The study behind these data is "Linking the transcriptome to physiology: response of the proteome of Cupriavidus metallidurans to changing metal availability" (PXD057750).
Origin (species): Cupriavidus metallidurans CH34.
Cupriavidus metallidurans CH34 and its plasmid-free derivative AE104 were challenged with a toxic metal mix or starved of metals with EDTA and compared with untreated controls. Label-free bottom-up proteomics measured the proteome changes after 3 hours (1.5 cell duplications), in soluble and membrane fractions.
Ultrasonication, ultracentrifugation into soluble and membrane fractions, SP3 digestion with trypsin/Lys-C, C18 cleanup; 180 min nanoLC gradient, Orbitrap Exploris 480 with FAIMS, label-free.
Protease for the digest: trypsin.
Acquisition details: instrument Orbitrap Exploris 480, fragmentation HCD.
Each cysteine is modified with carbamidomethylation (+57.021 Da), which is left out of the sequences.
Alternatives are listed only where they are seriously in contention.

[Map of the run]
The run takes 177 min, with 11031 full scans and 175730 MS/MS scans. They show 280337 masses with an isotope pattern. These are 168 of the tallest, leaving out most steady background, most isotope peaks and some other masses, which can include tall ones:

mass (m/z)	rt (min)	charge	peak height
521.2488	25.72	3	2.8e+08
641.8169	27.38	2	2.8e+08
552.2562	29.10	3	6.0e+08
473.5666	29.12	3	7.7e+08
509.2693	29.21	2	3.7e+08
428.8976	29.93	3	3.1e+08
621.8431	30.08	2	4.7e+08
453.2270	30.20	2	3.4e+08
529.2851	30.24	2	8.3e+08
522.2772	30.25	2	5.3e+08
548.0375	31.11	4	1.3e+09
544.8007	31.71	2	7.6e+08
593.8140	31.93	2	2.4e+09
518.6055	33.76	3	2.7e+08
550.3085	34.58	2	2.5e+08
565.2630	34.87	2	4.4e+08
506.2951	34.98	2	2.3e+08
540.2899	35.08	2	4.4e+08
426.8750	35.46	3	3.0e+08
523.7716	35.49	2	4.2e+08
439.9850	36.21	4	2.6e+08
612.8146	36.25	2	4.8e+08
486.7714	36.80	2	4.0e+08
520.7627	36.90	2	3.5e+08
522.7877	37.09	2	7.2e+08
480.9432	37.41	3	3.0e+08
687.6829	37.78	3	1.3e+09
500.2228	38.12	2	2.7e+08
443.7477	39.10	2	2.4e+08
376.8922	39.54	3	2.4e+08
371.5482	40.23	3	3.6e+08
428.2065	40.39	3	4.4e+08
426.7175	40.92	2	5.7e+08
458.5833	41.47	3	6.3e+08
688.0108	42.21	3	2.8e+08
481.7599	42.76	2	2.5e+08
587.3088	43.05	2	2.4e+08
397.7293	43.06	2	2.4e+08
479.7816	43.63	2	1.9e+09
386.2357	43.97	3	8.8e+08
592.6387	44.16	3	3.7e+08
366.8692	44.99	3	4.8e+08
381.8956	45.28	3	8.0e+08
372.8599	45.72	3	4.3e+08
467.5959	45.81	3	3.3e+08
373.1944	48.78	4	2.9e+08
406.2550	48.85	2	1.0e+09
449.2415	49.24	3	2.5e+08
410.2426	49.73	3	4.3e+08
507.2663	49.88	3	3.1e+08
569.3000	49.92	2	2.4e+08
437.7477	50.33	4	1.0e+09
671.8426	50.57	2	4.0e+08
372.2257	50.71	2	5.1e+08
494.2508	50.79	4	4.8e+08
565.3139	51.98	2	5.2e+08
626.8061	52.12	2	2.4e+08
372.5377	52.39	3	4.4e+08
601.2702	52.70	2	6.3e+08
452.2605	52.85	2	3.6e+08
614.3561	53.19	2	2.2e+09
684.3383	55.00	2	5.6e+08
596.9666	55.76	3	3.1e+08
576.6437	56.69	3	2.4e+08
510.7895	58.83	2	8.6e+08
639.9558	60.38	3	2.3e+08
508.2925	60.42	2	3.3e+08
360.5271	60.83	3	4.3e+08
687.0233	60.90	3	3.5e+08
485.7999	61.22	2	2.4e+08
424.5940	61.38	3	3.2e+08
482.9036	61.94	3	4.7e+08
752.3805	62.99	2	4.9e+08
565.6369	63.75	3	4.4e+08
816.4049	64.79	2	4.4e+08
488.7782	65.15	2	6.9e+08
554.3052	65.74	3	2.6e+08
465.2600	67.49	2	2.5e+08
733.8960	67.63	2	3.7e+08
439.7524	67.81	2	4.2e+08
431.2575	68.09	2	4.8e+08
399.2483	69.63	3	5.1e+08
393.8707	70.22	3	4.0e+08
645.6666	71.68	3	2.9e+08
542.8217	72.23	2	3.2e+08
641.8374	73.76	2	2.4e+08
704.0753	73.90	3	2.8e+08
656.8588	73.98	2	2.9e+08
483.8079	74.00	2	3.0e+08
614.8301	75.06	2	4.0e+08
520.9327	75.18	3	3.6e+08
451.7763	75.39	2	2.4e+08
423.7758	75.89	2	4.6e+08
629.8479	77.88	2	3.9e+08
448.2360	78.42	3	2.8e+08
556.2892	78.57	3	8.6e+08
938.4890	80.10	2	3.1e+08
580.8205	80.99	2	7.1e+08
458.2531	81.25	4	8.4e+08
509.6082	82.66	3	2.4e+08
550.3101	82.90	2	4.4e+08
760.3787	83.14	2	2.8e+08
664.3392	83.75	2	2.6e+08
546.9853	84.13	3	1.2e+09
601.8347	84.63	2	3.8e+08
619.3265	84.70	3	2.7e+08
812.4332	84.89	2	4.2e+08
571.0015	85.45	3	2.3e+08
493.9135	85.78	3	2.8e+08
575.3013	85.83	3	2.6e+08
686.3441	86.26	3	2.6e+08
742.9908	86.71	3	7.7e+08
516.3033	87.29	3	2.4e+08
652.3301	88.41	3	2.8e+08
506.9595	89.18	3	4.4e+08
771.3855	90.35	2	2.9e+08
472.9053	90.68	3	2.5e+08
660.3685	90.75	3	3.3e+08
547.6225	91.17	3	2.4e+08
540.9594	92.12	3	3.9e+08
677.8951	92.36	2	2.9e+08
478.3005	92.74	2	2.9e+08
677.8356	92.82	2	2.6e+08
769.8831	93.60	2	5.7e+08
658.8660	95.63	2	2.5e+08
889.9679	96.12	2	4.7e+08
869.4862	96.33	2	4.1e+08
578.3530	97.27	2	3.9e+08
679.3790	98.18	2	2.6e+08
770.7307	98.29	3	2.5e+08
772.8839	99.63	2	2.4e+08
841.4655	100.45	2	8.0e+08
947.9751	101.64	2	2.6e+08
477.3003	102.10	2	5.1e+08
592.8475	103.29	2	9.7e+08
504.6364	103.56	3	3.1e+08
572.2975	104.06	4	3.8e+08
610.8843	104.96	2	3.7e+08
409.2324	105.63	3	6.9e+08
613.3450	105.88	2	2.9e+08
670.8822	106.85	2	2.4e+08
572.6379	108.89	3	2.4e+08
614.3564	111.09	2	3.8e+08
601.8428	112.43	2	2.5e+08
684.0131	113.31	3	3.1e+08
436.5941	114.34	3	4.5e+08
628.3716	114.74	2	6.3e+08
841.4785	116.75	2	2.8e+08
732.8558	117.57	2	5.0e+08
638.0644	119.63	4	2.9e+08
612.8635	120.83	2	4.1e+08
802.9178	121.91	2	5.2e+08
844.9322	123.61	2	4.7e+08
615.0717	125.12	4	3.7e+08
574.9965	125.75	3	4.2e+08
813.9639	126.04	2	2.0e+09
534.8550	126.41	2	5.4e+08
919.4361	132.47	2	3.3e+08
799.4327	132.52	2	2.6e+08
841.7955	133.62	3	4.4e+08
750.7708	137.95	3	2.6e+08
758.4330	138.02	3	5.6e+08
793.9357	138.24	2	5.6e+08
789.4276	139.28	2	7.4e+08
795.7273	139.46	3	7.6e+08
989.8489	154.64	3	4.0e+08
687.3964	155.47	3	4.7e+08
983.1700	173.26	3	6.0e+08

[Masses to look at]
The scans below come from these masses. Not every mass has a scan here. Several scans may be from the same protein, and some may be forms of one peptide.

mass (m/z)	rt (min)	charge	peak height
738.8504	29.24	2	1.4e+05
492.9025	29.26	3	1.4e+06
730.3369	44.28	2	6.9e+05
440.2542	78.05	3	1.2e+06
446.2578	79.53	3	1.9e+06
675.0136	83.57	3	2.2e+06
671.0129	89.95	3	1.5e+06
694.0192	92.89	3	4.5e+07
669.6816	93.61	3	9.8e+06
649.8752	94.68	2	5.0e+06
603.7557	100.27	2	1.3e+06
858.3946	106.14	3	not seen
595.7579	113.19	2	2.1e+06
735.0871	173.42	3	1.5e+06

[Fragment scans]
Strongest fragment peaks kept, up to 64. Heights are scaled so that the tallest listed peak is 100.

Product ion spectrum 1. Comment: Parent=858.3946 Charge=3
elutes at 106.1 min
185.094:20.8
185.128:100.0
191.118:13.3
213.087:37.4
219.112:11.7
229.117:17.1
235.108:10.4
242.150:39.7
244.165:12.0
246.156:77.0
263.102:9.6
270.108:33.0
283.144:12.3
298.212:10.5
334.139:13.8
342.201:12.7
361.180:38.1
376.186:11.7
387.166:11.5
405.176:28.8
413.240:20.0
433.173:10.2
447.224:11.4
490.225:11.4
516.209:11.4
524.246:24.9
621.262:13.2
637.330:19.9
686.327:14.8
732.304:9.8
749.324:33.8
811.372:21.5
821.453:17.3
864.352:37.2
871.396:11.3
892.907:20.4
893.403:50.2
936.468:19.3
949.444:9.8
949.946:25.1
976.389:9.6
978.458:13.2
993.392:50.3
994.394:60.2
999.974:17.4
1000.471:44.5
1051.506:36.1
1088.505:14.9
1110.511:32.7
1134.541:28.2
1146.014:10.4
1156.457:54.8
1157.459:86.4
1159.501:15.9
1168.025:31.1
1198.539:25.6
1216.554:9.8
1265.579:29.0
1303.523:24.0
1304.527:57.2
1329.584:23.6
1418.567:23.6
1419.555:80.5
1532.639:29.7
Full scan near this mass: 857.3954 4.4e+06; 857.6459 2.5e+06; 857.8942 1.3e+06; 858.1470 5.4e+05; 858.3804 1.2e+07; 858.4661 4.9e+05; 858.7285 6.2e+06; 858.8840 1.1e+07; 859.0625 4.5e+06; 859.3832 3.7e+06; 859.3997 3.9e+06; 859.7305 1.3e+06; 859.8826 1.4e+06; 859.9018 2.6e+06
Proposed peptide: not identified
Part of the spectrum fits: ALLDFYEDQMEDAR [z=2] - 185.128 = b2, 246.156 = y2, 298.212 = b3, 361.180 = y3, 413.240 = b4, 490.225 = y4, 621.262 = y5, 749.324 = y6, 864.352 = y7, 993.392 = y8, 1156.457 = y9, 1303.523 = y10

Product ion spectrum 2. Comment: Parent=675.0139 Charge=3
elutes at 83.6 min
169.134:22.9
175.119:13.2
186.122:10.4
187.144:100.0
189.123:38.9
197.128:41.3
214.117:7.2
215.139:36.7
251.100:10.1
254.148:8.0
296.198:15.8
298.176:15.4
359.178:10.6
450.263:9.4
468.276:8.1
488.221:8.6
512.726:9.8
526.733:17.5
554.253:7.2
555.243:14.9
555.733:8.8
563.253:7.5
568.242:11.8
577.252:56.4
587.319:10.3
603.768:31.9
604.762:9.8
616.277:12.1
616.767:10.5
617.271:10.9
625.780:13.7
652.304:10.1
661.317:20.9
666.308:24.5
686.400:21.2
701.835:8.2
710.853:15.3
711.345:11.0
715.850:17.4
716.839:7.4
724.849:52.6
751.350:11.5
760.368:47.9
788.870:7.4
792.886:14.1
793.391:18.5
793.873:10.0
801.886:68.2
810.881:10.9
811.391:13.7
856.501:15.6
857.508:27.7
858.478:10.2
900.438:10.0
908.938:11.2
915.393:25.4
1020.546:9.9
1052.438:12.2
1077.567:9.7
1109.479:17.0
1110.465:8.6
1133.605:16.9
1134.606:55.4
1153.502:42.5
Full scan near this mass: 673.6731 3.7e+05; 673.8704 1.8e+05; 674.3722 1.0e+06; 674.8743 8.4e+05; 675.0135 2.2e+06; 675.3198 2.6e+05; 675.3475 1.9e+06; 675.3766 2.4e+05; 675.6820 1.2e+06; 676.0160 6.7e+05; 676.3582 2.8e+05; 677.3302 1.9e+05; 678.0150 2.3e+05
Proposed peptide: RW(ox)EQPSDHTPVVATLTLG
Probability correct: 70%
Could also be: none
Explained peaks:
169.134:22.9 internal-PV-CO
175.119:13.2 ?
186.122:10.4 ?
187.144:100.0 internal-TL-CO
189.123:38.9 y2
197.128:41.3 internal-PV
214.117:7.2 ?
215.139:36.7 internal-TL
251.100:10.1 ?
254.148:8.0 ?
296.198:15.8 internal-PVV
298.176:15.4 internal-TPV
359.178:10.6 b2
450.263:9.4 ?
468.276:8.1 ?
488.221:8.6 b3
512.726:9.8 ?
526.733:17.5 b8^2+
554.253:7.2 ?
555.243:14.9 ?
555.733:8.8 ?
563.253:7.5 ?
568.242:11.8 b9-H2O^2+
577.252:56.4 b9^2+
587.319:10.3 ?
603.768:31.9 ?
604.762:9.8 ?
616.277:12.1 b4
616.767:10.5 b10-H2O^2+
617.271:10.9 b10-NH3^2+
625.780:13.7 b10^2+
652.304:10.1 ?
661.317:20.9 ?
666.308:24.5 b11-H2O^2+
686.400:21.2 ?
701.835:8.2 ?
710.853:15.3 ?
711.345:11.0 ?
715.850:17.4 b12-H2O^2+
716.839:7.4 ?
724.849:52.6 b12^2+
751.350:11.5 b13-H2O^2+
760.368:47.9 b13^2+
788.870:7.4 ?
792.886:14.1 ?
793.391:18.5 ?
793.873:10.0 ?
801.886:68.2 b14-H2O^2+
810.881:10.9 b14^2+
811.391:13.7 ?
856.501:15.6 ?
857.508:27.7 ?
858.478:10.2 ?
900.438:10.0 ?
908.938:11.2 b16-H2O^2+
915.393:25.4 b7
1020.546:9.9 ?
1052.438:12.2 b8
1077.567:9.7 ?
1109.479:17.0 ?
1110.465:8.6 ?
1133.605:16.9 ?
1134.606:55.4 ?
1153.502:42.5 b9

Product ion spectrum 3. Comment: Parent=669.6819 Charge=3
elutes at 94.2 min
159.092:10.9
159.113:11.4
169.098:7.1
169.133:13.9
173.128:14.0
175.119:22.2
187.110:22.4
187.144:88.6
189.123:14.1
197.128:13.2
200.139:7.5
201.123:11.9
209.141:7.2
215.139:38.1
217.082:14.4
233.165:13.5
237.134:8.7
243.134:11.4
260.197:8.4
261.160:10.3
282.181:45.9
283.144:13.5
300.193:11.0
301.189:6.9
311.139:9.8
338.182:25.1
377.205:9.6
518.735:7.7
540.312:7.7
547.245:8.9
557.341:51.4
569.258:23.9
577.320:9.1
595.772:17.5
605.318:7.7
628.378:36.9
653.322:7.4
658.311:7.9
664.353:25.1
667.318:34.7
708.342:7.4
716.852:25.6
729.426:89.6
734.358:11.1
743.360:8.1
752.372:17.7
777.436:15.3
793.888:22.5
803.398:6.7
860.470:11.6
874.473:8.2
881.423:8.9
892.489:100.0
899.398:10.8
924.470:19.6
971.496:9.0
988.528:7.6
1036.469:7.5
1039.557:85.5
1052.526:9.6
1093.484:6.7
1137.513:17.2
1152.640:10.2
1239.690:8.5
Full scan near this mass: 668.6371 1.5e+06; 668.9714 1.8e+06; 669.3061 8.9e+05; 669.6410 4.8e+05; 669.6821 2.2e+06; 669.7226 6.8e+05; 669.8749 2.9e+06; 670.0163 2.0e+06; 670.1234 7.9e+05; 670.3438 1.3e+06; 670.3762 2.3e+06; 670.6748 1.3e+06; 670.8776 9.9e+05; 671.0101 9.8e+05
Proposed peptide: RWEQPSDHTPVVATLTLG
Probability correct: 90%
Could also be: none
Explained peaks:
159.092:10.9 imm W
159.113:11.4 ?
169.098:7.1 ?
169.133:13.9 ?
173.128:14.0 ?
175.119:22.2 ?
187.110:22.4 ?
187.144:88.6 ?
189.123:14.1 y2
197.128:13.2 ?
200.139:7.5 ?
201.123:11.9 ?
209.141:7.2 ?
215.139:38.1 ?
217.082:14.4 ?
233.165:13.5 ?
237.134:8.7 ?
243.134:11.4 ?
260.197:8.4 ?
261.160:10.3 ?
282.181:45.9 ?
283.144:13.5 ?
300.193:11.0 ?
301.189:6.9 ?
311.139:9.8 ?
338.182:25.1 ?
377.205:9.6 ?
518.735:7.7 b8^2+
540.312:7.7 ?
547.245:8.9 ?
557.341:51.4 ?
569.258:23.9 b9^2+
577.320:9.1 ?
595.772:17.5 ?
605.318:7.7 ?
628.378:36.9 ?
653.322:7.4 ?
658.311:7.9 b11-H2O^2+
664.353:25.1 ?
667.318:34.7 b11^2+
708.342:7.4 b12-NH3^2+
716.852:25.6 b12^2+
729.426:89.6 ?
734.358:11.1 ?
743.360:8.1 b13-H2O^2+
752.372:17.7 b13^2+
777.436:15.3 ?
793.888:22.5 b14-H2O^2+
803.398:6.7 ?
860.470:11.6 ?
874.473:8.2 ?
881.423:8.9 ?
892.489:100.0 ?
899.398:10.8 b7
924.470:19.6 ?
971.496:9.0 ?
988.528:7.6 ?
1036.469:7.5 b8
1039.557:85.5 ?
1052.526:9.6 ?
1093.484:6.7 ?
1137.513:17.2 b9
1152.640:10.2 ?
1239.690:8.5 ?
Likely also present: VSIFYTAPTAIR [z=2] - 175.119 = y1, 187.110 = b2, 300.193 = b3, 557.341 = y5, 628.378 = y6, 729.426 = y7, 892.489 = y8, 1039.557 = y9, 1152.640 = y10

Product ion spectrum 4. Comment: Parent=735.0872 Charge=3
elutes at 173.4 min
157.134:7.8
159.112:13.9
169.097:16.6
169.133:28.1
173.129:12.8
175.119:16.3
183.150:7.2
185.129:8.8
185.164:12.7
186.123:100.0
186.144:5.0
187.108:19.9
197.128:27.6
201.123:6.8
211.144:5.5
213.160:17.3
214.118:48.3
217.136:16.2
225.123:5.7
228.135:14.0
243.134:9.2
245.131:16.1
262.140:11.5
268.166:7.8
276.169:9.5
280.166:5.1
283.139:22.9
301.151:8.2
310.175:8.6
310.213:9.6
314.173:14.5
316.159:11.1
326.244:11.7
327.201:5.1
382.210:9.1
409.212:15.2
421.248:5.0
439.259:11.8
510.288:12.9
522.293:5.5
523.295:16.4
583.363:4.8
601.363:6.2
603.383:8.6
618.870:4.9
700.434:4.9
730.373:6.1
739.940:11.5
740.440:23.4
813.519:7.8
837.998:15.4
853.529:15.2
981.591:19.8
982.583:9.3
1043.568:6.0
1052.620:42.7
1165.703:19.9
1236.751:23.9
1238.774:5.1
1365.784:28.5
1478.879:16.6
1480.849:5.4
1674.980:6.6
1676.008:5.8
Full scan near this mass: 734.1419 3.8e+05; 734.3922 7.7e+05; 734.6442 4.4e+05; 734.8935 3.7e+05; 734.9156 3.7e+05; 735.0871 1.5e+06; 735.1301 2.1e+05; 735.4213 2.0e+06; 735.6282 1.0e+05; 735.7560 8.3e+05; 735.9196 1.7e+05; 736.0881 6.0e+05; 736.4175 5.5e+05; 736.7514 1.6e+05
Proposed peptide: NVSVEPVLEAIAQIHTLLTR
Probability correct: 99%
Could also be: none
Explained peaks:
157.134:7.8 internal-AI-CO
159.112:13.9 internal-VS-CO
169.097:16.6 internal-VS-H2O
169.133:28.1 internal-PV-CO
173.129:12.8 ?
175.119:16.3 y1
183.150:7.2 ?
185.129:8.8 internal-AI
185.164:12.7 internal-VL-CO
186.123:100.0 a2
186.144:5.0 ?
187.108:19.9 internal-VS
197.128:27.6 internal-PV
201.123:6.8 ?
211.144:5.5 ?
213.160:17.3 internal-VL
214.118:48.3 b2
217.136:16.2 ?
225.123:5.7 internal-LE-H2O
228.135:14.0 ?
243.134:9.2 internal-LE
245.131:16.1 ?
262.140:11.5 ?
268.166:7.8 ?
276.169:9.5 y2
280.166:5.1 ?
283.139:22.9 b3-H2O
301.151:8.2 b3
310.175:8.6 ?
310.213:9.6 internal-PVL
314.173:14.5 internal-LEA
316.159:11.1 ?
326.244:11.7 ?
327.201:5.1 ?
382.210:9.1 b4-H2O
409.212:15.2 ?
421.248:5.0 ?
439.259:11.8 ?
510.288:12.9 ?
522.293:5.5 ?
523.295:16.4 ?
583.363:4.8 y10^2+
601.363:6.2 ?
603.383:8.6 y5
618.870:4.9 y11^2+
700.434:4.9 ?
730.373:6.1 ?
739.940:11.5 y13^2+
740.440:23.4 y6
813.519:7.8 ?
837.998:15.4 y15^2+
853.529:15.2 y7
981.591:19.8 y8
982.583:9.3 ?
1043.568:6.0 ?
1052.620:42.7 y9
1165.703:19.9 y10
1236.751:23.9 y11
1238.774:5.1 ?
1365.784:28.5 y12
1478.879:16.6 y13
1480.849:5.4 ?
1674.980:6.6 y15
1676.008:5.8 ?

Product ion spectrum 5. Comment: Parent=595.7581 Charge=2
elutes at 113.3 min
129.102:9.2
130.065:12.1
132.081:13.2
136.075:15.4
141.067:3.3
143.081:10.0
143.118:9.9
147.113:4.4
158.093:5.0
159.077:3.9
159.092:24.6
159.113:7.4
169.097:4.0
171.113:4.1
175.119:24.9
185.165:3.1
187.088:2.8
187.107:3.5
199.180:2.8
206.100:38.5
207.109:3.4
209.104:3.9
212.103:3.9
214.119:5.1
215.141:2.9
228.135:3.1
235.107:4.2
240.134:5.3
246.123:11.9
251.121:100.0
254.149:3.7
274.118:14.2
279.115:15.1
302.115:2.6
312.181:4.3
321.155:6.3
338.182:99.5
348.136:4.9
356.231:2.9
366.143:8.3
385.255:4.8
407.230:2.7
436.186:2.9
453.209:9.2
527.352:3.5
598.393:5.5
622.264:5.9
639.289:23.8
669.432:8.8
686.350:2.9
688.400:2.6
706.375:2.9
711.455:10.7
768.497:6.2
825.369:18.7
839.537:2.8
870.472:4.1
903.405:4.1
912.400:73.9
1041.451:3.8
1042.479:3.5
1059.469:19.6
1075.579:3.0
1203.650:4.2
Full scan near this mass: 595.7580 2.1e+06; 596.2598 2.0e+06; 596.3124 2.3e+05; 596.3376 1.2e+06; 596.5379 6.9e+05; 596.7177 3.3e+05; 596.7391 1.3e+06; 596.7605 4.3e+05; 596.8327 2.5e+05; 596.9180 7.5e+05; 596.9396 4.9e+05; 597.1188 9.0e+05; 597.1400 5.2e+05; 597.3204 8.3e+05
Proposed peptide: MFSWWDYR
Probability correct: 99%
Could also be: none
Explained peaks:
129.102:9.2 ?
130.065:12.1 ?
132.081:13.2 ?
136.075:15.4 imm Y
141.067:3.3 ?
143.081:10.0 ?
143.118:9.9 ?
147.113:4.4 ?
158.093:5.0 y1-NH3
159.077:3.9 ?
159.092:24.6 imm W
159.113:7.4 ?
169.097:4.0 ?
171.113:4.1 ?
175.119:24.9 y1
185.165:3.1 ?
187.088:2.8 ?
187.107:3.5 ?
199.180:2.8 ?
206.100:38.5 ?
207.109:3.4 ?
209.104:3.9 ?
212.103:3.9 ?
214.119:5.1 ?
215.141:2.9 ?
228.135:3.1 ?
235.107:4.2 internal-FS
240.134:5.3 ?
246.123:11.9 internal-SW-CO
251.121:100.0 a2
254.149:3.7 ?
274.118:14.2 internal-SW
279.115:15.1 b2
302.115:2.6 internal-WD
312.181:4.3 ?
321.155:6.3 y2-NH3
338.182:99.5 y2
348.136:4.9 b3-H2O
356.231:2.9 ?
366.143:8.3 ?
385.255:4.8 ?
407.230:2.7 ?
436.186:2.9 y3-NH3
453.209:9.2 y3
527.352:3.5 ?
598.393:5.5 ?
622.264:5.9 y4-NH3
639.289:23.8 y4
669.432:8.8 ?
686.350:2.9 ?
688.400:2.6 ?
706.375:2.9 ?
711.455:10.7 ?
768.497:6.2 ?
825.369:18.7 y5
839.537:2.8 ?
870.472:4.1 ?
903.405:4.1 ?
912.400:73.9 y6
1041.451:3.8 y7-H2O
1042.479:3.5 ?
1059.469:19.6 y7
1075.579:3.0 ?
1203.650:4.2 ?
Likely also present: KTALIAAVAAAASVASVAHAQSNYPTKPIR [z=5] - 385.255 = y3, 527.352 = b5, 598.393 = b6, 669.432 = b7, 711.455 = y6, 768.497 = b8, 839.537 = b9, 1203.650 = y10

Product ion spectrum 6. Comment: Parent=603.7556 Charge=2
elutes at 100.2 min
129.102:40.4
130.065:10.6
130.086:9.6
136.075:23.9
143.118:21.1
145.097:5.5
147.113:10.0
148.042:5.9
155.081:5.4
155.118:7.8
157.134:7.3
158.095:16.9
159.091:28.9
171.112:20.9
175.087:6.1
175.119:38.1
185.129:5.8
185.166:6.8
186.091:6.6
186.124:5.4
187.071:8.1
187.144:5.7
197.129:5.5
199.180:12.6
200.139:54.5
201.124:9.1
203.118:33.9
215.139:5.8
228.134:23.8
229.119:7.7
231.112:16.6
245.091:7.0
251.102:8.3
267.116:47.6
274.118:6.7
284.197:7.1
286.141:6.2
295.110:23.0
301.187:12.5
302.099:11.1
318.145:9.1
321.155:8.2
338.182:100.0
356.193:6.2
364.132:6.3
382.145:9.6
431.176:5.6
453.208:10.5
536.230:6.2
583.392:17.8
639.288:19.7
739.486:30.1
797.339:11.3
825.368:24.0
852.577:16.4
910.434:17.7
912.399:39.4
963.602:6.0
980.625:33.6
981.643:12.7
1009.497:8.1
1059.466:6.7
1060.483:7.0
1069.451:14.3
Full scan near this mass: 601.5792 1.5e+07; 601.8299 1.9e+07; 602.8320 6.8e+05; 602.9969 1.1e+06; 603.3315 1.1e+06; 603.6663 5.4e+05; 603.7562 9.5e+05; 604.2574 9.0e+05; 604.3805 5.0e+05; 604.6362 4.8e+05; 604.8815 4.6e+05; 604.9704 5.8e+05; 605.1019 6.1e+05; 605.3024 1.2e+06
Compared with scan 5, the neutral mass is about 15.99 Da heavier. Shared peaks include scan 5's y1, y2, y3, y4, y5, y6 and y7. Moved by the same mass: that scan's b2 to 295.110.
Proposed peptide: M(ox)FSWWDYR
Probability correct: 99%
Could also be: none
Explained peaks:
129.102:40.4 ?
130.065:10.6 ?
130.086:9.6 ?
136.075:23.9 imm Y
143.118:21.1 ?
145.097:5.5 ?
147.113:10.0 ?
148.042:5.9 ?
155.081:5.4 ?
155.118:7.8 ?
157.134:7.3 ?
158.095:16.9 y1-NH3
159.091:28.9 imm W
171.112:20.9 ?
175.087:6.1 ?
175.119:38.1 y1
185.129:5.8 ?
185.166:6.8 ?
186.091:6.6 ?
186.124:5.4 ?
187.071:8.1 ?
187.144:5.7 ?
197.129:5.5 ?
199.180:12.6 ?
200.139:54.5 ?
201.124:9.1 ?
203.118:33.9 ?
215.139:5.8 ?
228.134:23.8 ?
229.119:7.7 ?
231.112:16.6 b2-CH4SO
245.091:7.0 ?
251.102:8.3 ?
267.116:47.6 a2
274.118:6.7 ?
284.197:7.1 ?
286.141:6.2 ?
295.110:23.0 b2
301.187:12.5 ?
302.099:11.1 ?
318.145:9.1 b3-CH4SO
321.155:8.2 y2-NH3
338.182:100.0 y2
356.193:6.2 ?
364.132:6.3 b3-H2O
382.145:9.6 b3
431.176:5.6 ?
453.208:10.5 y3
536.230:6.2 ?
583.392:17.8 ?
639.288:19.7 y4
739.486:30.1 ?
797.339:11.3 ?
825.368:24.0 y5
852.577:16.4 ?
910.434:17.7 ?
912.399:39.4 y6
963.602:6.0 ?
980.625:33.6 ?
981.643:12.7 ?
1009.497:8.1 ?
1059.466:6.7 y7
1060.483:7.0 ?
1069.451:14.3 ?

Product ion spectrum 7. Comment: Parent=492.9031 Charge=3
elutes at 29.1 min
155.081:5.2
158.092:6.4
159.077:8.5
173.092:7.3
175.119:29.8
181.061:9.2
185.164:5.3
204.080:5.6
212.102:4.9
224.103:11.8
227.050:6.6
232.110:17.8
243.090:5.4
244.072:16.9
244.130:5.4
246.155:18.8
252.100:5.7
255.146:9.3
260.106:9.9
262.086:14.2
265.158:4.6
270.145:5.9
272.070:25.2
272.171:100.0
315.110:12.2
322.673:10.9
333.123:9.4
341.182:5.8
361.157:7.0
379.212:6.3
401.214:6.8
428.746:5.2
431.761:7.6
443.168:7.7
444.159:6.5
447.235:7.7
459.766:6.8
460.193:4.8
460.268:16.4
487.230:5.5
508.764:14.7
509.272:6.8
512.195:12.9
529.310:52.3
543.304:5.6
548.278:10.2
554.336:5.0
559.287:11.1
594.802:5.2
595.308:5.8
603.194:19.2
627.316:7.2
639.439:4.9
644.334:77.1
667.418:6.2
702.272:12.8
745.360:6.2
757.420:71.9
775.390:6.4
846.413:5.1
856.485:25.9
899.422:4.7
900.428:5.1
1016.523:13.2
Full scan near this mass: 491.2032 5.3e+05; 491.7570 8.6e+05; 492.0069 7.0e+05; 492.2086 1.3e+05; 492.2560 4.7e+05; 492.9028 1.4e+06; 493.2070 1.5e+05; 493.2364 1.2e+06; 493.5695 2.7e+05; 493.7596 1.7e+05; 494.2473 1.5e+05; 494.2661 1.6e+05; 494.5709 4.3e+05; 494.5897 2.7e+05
Proposed peptide: QCATCVIDKEPR
Probability correct: 99%
Could also be: none
Explained peaks:
155.081:5.2 internal-AT-H2O
158.092:6.4 y1-NH3
159.077:8.5 ?
173.092:7.3 internal-AT
175.119:29.8 y1
181.061:9.2 ?
185.164:5.3 ?
204.080:5.6 ?
212.102:4.9 ?
224.103:11.8 ?
227.050:6.6 ?
232.110:17.8 internal-CV-CO
243.090:5.4 ?
244.072:16.9 ?
244.130:5.4 internal-DK
246.155:18.8 ?
252.100:5.7 ?
255.146:9.3 y2-NH3
260.106:9.9 internal-CV
262.086:14.2 internal-TC
265.158:4.6 y4^2+
270.145:5.9 ?
272.070:25.2 b2-NH3
272.171:100.0 y2
315.110:12.2 internal-CAT-H2O
322.673:10.9 y5^2+
333.123:9.4 internal-CAT
341.182:5.8 ?
361.157:7.0 internal-TCV
379.212:6.3 y6^2+
401.214:6.8 y3
428.746:5.2 y7^2+
431.761:7.6 ?
443.168:7.7 b4-H2O
444.159:6.5 b4-NH3
447.235:7.7 ?
459.766:6.8 ?
460.193:4.8 ?
460.268:16.4 ?
487.230:5.5 parent-NH3^3+
508.764:14.7 y8^2+
509.272:6.8 ?
512.195:12.9 ?
529.310:52.3 y4
543.304:5.6 ?
548.278:10.2 ?
554.336:5.0 ?
559.287:11.1 y9^2+
594.802:5.2 y10^2+
595.308:5.8 y10^2+ 13C
603.194:19.2 ?
627.316:7.2 y5-NH3
639.439:4.9 ?
644.334:77.1 y5
667.418:6.2 ?
702.272:12.8 b6-H2O
745.360:6.2 ?
757.420:71.9 y6
775.390:6.4 ?
846.413:5.1 ?
856.485:25.9 y7
899.422:4.7 ?
900.428:5.1 ?
1016.523:13.2 y8

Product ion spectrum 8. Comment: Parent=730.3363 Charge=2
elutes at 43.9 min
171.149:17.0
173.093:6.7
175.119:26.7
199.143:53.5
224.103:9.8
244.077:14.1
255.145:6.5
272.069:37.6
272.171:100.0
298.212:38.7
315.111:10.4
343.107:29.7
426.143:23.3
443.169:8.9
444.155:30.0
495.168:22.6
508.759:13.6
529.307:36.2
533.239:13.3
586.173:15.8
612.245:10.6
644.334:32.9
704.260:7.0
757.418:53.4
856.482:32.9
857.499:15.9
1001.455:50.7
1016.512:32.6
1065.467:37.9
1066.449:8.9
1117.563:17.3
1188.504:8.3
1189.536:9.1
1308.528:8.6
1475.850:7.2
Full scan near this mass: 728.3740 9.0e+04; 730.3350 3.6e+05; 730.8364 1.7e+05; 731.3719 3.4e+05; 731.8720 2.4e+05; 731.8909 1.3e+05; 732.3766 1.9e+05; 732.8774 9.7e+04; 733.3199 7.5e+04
Relative to scan 7, the neutral mass is about 17.03 Da lighter. Shared peaks include scan 7's y1, y2, y4, y5, y6, y7, y8 and y8^2+.
Proposed peptide: (pyro)-QCATCVIDKEPR
Probability correct: 99%
Could also be: none
Explained peaks:
171.149:17.0 ?
173.093:6.7 internal-AT
175.119:26.7 y1
199.143:53.5 ?
224.103:9.8 ?
244.077:14.1 a2
255.145:6.5 y2-NH3
272.069:37.6 b2
272.171:100.0 y2
298.212:38.7 ?
315.111:10.4 a3
343.107:29.7 b3
426.143:23.3 b4-H2O
443.169:8.9 ?
444.155:30.0 b4
495.168:22.6 ?
508.759:13.6 y8^2+
529.307:36.2 y4
533.239:13.3 ?
586.173:15.8 b5-H2O
612.245:10.6 ?
644.334:32.9 y5
704.260:7.0 ?
757.418:53.4 y6
856.482:32.9 y7
857.499:15.9 ?
1001.455:50.7 ?
1016.512:32.6 y8
1065.467:37.9 ?
1066.449:8.9 ?
1117.563:17.3 y9
1188.504:8.3 b10
1189.536:9.1 ?
1308.528:8.6 ?
1475.850:7.2 ?

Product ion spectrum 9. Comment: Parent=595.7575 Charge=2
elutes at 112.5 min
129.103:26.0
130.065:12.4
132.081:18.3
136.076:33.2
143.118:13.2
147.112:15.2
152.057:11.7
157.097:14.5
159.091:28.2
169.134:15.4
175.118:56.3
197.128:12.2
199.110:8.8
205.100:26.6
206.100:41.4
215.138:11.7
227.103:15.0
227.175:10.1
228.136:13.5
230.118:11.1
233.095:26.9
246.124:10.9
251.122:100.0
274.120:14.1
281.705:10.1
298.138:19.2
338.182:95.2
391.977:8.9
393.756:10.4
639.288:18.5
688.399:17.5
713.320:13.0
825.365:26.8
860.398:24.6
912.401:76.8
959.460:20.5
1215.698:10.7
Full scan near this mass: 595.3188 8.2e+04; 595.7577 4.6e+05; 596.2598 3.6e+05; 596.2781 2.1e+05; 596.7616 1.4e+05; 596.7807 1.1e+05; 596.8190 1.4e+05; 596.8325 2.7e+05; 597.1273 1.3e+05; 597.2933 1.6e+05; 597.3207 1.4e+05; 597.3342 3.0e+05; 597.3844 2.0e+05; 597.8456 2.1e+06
The same precursor as scan 5. The peaks in common include scan 5's y1, y2, y4, y5 and y6.
Proposed peptide: MFSWWDYR
Probability correct: 99%
Could also be: none
Explained peaks:
129.103:26.0 ?
130.065:12.4 ?
132.081:18.3 ?
136.076:33.2 imm Y
143.118:13.2 ?
147.112:15.2 ?
152.057:11.7 ?
157.097:14.5 ?
159.091:28.2 imm W
169.134:15.4 ?
175.118:56.3 y1
197.128:12.2 ?
199.110:8.8 ?
205.100:26.6 ?
206.100:41.4 ?
215.138:11.7 ?
227.103:15.0 ?
227.175:10.1 ?
228.136:13.5 ?
230.118:11.1 ?
233.095:26.9 ?
246.124:10.9 internal-SW-CO
251.122:100.0 a2
274.120:14.1 internal-SW
281.705:10.1 ?
298.138:19.2 ?
338.182:95.2 y2
391.977:8.9 ?
393.756:10.4 ?
639.288:18.5 y4
688.399:17.5 ?
713.320:13.0 ?
825.365:26.8 y5
860.398:24.6 ?
912.401:76.8 y6
959.460:20.5 ?
1215.698:10.7 ?

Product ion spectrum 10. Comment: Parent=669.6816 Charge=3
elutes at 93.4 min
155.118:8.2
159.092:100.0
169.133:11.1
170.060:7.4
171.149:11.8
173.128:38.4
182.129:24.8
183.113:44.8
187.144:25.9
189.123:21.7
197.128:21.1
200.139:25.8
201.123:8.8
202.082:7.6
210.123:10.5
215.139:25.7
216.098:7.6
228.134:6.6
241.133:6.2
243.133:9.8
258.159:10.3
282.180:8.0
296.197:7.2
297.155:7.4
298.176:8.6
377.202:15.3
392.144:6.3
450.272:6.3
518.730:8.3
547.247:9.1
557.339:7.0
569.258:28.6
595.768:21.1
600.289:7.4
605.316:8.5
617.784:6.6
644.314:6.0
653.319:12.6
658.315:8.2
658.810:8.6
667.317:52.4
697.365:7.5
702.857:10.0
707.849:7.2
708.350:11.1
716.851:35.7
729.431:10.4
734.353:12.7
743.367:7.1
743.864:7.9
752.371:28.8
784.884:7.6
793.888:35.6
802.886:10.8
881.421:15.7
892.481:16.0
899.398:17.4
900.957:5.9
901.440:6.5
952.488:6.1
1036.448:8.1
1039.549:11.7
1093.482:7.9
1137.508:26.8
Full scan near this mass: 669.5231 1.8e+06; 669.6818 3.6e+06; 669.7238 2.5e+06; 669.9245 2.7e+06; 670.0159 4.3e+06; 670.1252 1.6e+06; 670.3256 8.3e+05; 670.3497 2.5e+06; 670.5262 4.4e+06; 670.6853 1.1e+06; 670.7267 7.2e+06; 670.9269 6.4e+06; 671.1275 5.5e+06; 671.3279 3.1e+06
Same precursor as scan 3. Recurring here: that scan's b8, b8^2+, b9, b9^2+, b11^2+, b12^2+, b13^2+ and y2.
Proposed peptide: RWEQPSDHTPVVATLTLG
Probability correct: 99%
Could also be: none
Explained peaks:
155.118:8.2 ?
159.092:100.0 imm W
169.133:11.1 internal-PV-CO
170.060:7.4 ?
171.149:11.8 ?
173.128:38.4 ?
182.129:24.8 ?
183.113:44.8 ?
187.144:25.9 internal-TL-CO
189.123:21.7 y2
197.128:21.1 internal-PV
200.139:25.8 ?
201.123:8.8 ?
202.082:7.6 ?
210.123:10.5 ?
215.139:25.7 internal-TL
216.098:7.6 ?
228.134:6.6 ?
241.133:6.2 ?
243.133:9.8 ?
258.159:10.3 ?
282.180:8.0 ?
296.197:7.2 internal-PVV
297.155:7.4 ?
298.176:8.6 internal-TPV
377.202:15.3 ?
392.144:6.3 ?
450.272:6.3 ?
518.730:8.3 b8^2+
547.247:9.1 ?
557.339:7.0 ?
569.258:28.6 b9^2+
595.768:21.1 ?
600.289:7.4 b4
605.316:8.5 ?
617.784:6.6 b10^2+
644.314:6.0 ?
653.319:12.6 ?
658.315:8.2 b11-H2O^2+
658.810:8.6 b11-NH3^2+
667.317:52.4 b11^2+
697.365:7.5 ?
702.857:10.0 ?
707.849:7.2 b12-H2O^2+
708.350:11.1 b12-H2O^2+ 13C
716.851:35.7 b12^2+
729.431:10.4 ?
734.353:12.7 ?
743.367:7.1 b13-H2O^2+
743.864:7.9 b13-NH3^2+
752.371:28.8 b13^2+
784.884:7.6 ?
793.888:35.6 b14-H2O^2+
802.886:10.8 b14^2+
881.421:15.7 ?
892.481:16.0 ?
899.398:17.4 b7
900.957:5.9 b16-H2O^2+
901.440:6.5 b16-NH3^2+
952.488:6.1 ?
1036.448:8.1 b8
1039.549:11.7 ?
1093.482:7.9 ?
1137.508:26.8 b9

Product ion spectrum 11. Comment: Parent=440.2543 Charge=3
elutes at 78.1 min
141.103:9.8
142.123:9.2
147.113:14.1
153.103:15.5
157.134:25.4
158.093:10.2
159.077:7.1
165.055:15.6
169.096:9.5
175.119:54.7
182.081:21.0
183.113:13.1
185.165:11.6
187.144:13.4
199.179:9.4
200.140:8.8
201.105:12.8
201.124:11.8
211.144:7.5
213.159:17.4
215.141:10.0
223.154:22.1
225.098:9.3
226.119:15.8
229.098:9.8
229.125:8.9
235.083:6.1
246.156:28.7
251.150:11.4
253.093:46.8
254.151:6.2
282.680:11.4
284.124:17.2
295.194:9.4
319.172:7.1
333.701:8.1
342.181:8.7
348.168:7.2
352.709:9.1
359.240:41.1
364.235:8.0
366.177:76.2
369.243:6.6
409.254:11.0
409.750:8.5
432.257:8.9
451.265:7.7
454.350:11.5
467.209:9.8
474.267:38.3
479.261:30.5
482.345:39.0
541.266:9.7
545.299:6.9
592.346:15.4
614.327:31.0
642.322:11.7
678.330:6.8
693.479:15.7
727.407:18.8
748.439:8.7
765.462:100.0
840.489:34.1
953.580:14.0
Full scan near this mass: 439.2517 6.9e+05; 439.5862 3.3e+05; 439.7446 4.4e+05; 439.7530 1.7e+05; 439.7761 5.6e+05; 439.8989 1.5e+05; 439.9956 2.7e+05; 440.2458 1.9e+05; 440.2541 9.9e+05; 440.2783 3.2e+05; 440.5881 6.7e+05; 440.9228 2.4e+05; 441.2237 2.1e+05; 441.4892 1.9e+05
Proposed peptide: IDHILLS(-h2o)ADLAR
Probability correct: 90%
Could also be: none
Explained peaks:
141.103:9.8 ?
142.123:9.2 ?
147.113:14.1 ?
153.103:15.5 ?
157.134:25.4 ?
158.093:10.2 y1-NH3
159.077:7.1 ?
165.055:15.6 ?
169.096:9.5 ?
175.119:54.7 y1
182.081:21.0 ?
183.113:13.1 ?
185.165:11.6 ?
187.144:13.4 ?
199.179:9.4 ?
200.140:8.8 ?
201.105:12.8 ?
201.124:11.8 a2
211.144:7.5 ?
213.159:17.4 ?
215.141:10.0 ?
223.154:22.1 ?
225.098:9.3 ?
226.119:15.8 ?
229.098:9.8 ?
229.125:8.9 ?
235.083:6.1 ?
246.156:28.7 y2
251.150:11.4 ?
253.093:46.8 ?
254.151:6.2 internal-LS(-h2o)A
282.680:11.4 ?
284.124:17.2 ?
295.194:9.4 ?
319.172:7.1 ?
333.701:8.1 ?
342.181:8.7 ?
348.168:7.2 b3-H2O
352.709:9.1 ?
359.240:41.1 y3
364.235:8.0 internal-HIL
366.177:76.2 b3
369.243:6.6 ?
409.254:11.0 ?
409.750:8.5 ?
432.257:8.9 ?
451.265:7.7 a4
454.350:11.5 ?
467.209:9.8 ?
474.267:38.3 y4
479.261:30.5 b4
482.345:39.0 ?
541.266:9.7 ?
545.299:6.9 y5
592.346:15.4 b5
614.327:31.0 y6
642.322:11.7 ?
678.330:6.8 ?
693.479:15.7 ?
727.407:18.8 y7
748.439:8.7 ?
765.462:100.0 ?
840.489:34.1 y8
953.580:14.0 y9

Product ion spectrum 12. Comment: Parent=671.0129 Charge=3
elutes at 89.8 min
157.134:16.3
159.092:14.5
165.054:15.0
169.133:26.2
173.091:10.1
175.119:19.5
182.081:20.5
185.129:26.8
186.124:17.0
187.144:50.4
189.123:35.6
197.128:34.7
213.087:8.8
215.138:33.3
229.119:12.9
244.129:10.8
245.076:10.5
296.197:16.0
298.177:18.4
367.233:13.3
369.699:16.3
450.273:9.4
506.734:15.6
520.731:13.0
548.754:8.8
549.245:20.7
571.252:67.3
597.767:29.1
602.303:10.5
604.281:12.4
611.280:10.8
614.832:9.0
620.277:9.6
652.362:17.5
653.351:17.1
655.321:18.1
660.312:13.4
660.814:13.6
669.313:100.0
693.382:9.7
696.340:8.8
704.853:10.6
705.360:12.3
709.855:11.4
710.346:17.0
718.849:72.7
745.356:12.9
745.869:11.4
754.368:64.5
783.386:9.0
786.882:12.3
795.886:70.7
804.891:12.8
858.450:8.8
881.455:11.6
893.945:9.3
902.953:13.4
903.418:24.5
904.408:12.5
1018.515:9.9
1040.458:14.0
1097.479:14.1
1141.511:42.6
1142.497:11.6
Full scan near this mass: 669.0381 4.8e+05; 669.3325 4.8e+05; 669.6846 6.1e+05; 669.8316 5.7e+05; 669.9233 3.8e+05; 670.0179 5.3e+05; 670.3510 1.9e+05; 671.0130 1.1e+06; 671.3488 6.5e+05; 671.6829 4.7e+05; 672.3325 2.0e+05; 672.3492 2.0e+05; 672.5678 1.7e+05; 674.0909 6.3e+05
Proposed peptide: RW(kyn)EQPSDHTPVVATLTLG
Probability correct: 35%
Could also be: none
Explained peaks:
157.134:16.3 ?
159.092:14.5 imm W
165.054:15.0 ?
169.133:26.2 internal-PV-CO
173.091:10.1 internal-AT
175.119:19.5 ?
182.081:20.5 ?
185.129:26.8 ?
186.124:17.0 ?
187.144:50.4 internal-TL-CO
189.123:35.6 y2
197.128:34.7 internal-PV
213.087:8.8 ?
215.138:33.3 internal-TL
229.119:12.9 ?
244.129:10.8 ?
245.076:10.5 ?
296.197:16.0 internal-PVV
298.177:18.4 internal-TPV
367.233:13.3 internal-PVVA
369.699:16.3 ?
450.273:9.4 ?
506.734:15.6 ?
520.731:13.0 b8^2+
548.754:8.8 ?
549.245:20.7 ?
571.252:67.3 b9^2+
597.767:29.1 ?
602.303:10.5 ?
604.281:12.4 b4
611.280:10.8 ?
614.832:9.0 ?
620.277:9.6 ?
652.362:17.5 ?
653.351:17.1 ?
655.321:18.1 ?
660.312:13.4 b11-H2O^2+
660.814:13.6 b11-H2O^2+ 13C
669.313:100.0 b11^2+
693.382:9.7 ?
696.340:8.8 ?
704.853:10.6 ?
705.360:12.3 ?
709.855:11.4 b12-H2O^2+
710.346:17.0 b12-NH3^2+
718.849:72.7 b12^2+
745.356:12.9 b13-H2O^2+
745.869:11.4 ?
754.368:64.5 b13^2+
783.386:9.0 ?
786.882:12.3 ?
795.886:70.7 b14-H2O^2+
804.891:12.8 b14^2+
858.450:8.8 ?
881.455:11.6 ?
893.945:9.3 ?
902.953:13.4 b16-H2O^2+
903.418:24.5 ?
904.408:12.5 ?
1018.515:9.9 ?
1040.458:14.0 b8
1097.479:14.1 ?
1141.511:42.6 b9
1142.497:11.6 ?

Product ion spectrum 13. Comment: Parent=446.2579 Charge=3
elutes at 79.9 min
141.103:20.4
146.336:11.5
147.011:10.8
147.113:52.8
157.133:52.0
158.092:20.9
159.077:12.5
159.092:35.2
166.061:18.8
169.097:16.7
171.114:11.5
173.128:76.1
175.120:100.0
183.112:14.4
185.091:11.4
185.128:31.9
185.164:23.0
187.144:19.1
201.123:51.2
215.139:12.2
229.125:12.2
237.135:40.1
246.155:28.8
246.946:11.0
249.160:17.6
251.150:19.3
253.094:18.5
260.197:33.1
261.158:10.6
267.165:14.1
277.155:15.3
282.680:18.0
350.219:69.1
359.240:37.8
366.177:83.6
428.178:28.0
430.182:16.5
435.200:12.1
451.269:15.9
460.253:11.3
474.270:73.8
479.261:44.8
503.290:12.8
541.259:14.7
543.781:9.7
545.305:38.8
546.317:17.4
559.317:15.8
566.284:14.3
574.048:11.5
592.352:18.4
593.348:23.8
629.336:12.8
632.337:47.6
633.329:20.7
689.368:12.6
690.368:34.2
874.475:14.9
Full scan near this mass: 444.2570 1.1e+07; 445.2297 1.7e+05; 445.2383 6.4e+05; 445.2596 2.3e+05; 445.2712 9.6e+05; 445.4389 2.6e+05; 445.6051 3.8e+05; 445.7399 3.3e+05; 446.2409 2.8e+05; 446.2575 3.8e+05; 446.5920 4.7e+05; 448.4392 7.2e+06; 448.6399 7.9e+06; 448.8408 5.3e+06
Relative to scan 11, the neutral mass is about 18.01 Da heavier. Shared peaks include that scan's b3, b4, b5, y1, y2, y3, y4 and y5. Moved by the same mass: scan 11's y6 to 632.337.
Proposed peptide: IDHILLSADLAR
Probability correct: 99%
Could also be: none
Explained peaks:
141.103:20.4 ?
146.336:11.5 ?
147.011:10.8 ?
147.113:52.8 ?
157.133:52.0 ?
158.092:20.9 y1-NH3
159.077:12.5 ?
159.092:35.2 ?
166.061:18.8 ?
169.097:16.7 ?
171.114:11.5 ?
173.128:76.1 ?
175.120:100.0 y1
183.112:14.4 ?
185.091:11.4 ?
185.128:31.9 ?
185.164:23.0 ?
187.144:19.1 ?
201.123:51.2 a2
215.139:12.2 ?
229.125:12.2 y2-NH3
237.135:40.1 ?
246.155:28.8 y2
246.946:11.0 ?
249.160:17.6 ?
251.150:19.3 ?
253.094:18.5 ?
260.197:33.1 ?
261.158:10.6 ?
267.165:14.1 ?
277.155:15.3 ?
282.680:18.0 ?
350.219:69.1 ?
359.240:37.8 y3
366.177:83.6 b3
428.178:28.0 ?
430.182:16.5 ?
435.200:12.1 ?
451.269:15.9 a4
460.253:11.3 ?
474.270:73.8 y4
479.261:44.8 b4
503.290:12.8 ?
541.259:14.7 ?
543.781:9.7 ?
545.305:38.8 y5
546.317:17.4 b10^2+
559.317:15.8 ?
566.284:14.3 ?
574.048:11.5 ?
592.352:18.4 b5
593.348:23.8 ?
629.336:12.8 ?
632.337:47.6 y6
633.329:20.7 ?
689.368:12.6 ?
690.368:34.2 ?
874.475:14.9 ?

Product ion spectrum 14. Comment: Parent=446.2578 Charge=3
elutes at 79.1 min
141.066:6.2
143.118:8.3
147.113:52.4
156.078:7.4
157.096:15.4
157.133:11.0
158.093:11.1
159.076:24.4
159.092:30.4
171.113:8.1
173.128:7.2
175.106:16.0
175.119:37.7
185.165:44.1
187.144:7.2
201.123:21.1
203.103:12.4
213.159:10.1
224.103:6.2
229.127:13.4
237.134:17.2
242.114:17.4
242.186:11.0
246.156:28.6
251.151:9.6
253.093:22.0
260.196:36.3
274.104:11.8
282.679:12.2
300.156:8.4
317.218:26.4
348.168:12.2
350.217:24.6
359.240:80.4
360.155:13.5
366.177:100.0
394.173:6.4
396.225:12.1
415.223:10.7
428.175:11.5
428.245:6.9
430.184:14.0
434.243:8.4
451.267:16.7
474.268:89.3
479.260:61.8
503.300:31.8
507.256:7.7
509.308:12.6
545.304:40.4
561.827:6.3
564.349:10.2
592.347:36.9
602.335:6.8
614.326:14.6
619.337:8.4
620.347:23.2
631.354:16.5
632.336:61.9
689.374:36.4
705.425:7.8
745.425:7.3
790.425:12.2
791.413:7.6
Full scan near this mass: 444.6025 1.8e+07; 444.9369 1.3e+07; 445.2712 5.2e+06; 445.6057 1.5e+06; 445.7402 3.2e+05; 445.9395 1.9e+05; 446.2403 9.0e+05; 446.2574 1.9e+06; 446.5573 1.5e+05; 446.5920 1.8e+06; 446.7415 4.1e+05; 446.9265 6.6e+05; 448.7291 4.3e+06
Same precursor as scan 13. The peaks in common include that scan's b4, b5, y1, y2, y3, y4, y5 and y6.
Proposed peptide: IDHILLSADLAR
Probability correct: 99%
Could also be: none
Explained peaks:
141.066:6.2 internal-SA-H2O
143.118:8.3 ?
147.113:52.4 ?
156.078:7.4 ?
157.096:15.4 ?
157.133:11.0 ?
158.093:11.1 y1-NH3
159.076:24.4 internal-SA
159.092:30.4 ?
171.113:8.1 ?
173.128:7.2 ?
175.106:16.0 ?
175.119:37.7 y1
185.165:44.1 ?
187.144:7.2 ?
201.123:21.1 a2
203.103:12.4 ?
213.159:10.1 ?
224.103:6.2 ?
229.127:13.4 y2-NH3
237.134:17.2 ?
242.114:17.4 ?
242.186:11.0 ?
246.156:28.6 y2
251.151:9.6 internal-HI
253.093:22.0 internal-DH
260.196:36.3 ?
274.104:11.8 internal-SAD
282.679:12.2 ?
300.156:8.4 internal-ADL
317.218:26.4 ?
348.168:12.2 b3-H2O
350.217:24.6 ?
359.240:80.4 y3
360.155:13.5 ?
366.177:100.0 b3
394.173:6.4 ?
396.225:12.1 ?
415.223:10.7 ?
428.175:11.5 ?
428.245:6.9 ?
430.184:14.0 ?
434.243:8.4 ?
451.267:16.7 a4
474.268:89.3 y4
479.260:61.8 b4
503.300:31.8 ?
507.256:7.7 ?
509.308:12.6 ?
545.304:40.4 y5
561.827:6.3 ?
564.349:10.2 a5
592.347:36.9 b5
602.335:6.8 ?
614.326:14.6 y6-H2O
619.337:8.4 ?
620.347:23.2 ?
631.354:16.5 ?
632.336:61.9 y6
689.374:36.4 ?
705.425:7.8 b6
745.425:7.3 y7
790.425:12.2 ?
791.413:7.6 ?

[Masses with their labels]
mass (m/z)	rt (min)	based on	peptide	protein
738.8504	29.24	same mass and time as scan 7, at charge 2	QCATCVIDKEPR	xthA2
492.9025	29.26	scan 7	QCATCVIDKEPR	xthA2
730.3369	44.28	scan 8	(pyro)-QCATCVIDKEPR	xthA2
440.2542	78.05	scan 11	IDHILLS(-h2o)ADLAR	xthA2
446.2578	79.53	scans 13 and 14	IDHILLSADLAR	xthA2
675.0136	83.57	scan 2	RW(ox)EQPSDHTPVVATLTLG (uncertain)	xthA2, if the peptide is right
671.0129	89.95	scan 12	RW(kyn)EQPSDHTPVVATLTLG (only a guess)	xthA2, if the peptide is right
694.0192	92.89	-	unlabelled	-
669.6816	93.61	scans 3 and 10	RWEQPSDHTPVVATLTLG	xthA2
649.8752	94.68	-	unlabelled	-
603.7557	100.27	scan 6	M(ox)FSWWDYR	xthA2
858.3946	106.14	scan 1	unlabelled	-
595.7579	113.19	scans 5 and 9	MFSWWDYR	xthA2
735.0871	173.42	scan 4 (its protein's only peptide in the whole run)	NVSVEPVLEAIAQIHTLLTR	TPM domain-containing protein (Q1LQM7) (rests on one peptide)

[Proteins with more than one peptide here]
- Scans 3, 5, 6, 7, 8, 9, 10, 11, 13 and 14: 4 peptides of Exodeoxyribonuclease III (Xth) (xthA2, Q1LP51). These scans cover residues 205-212 and 224-265 of its 265 residues. Scans 2 and 12 may belong here too.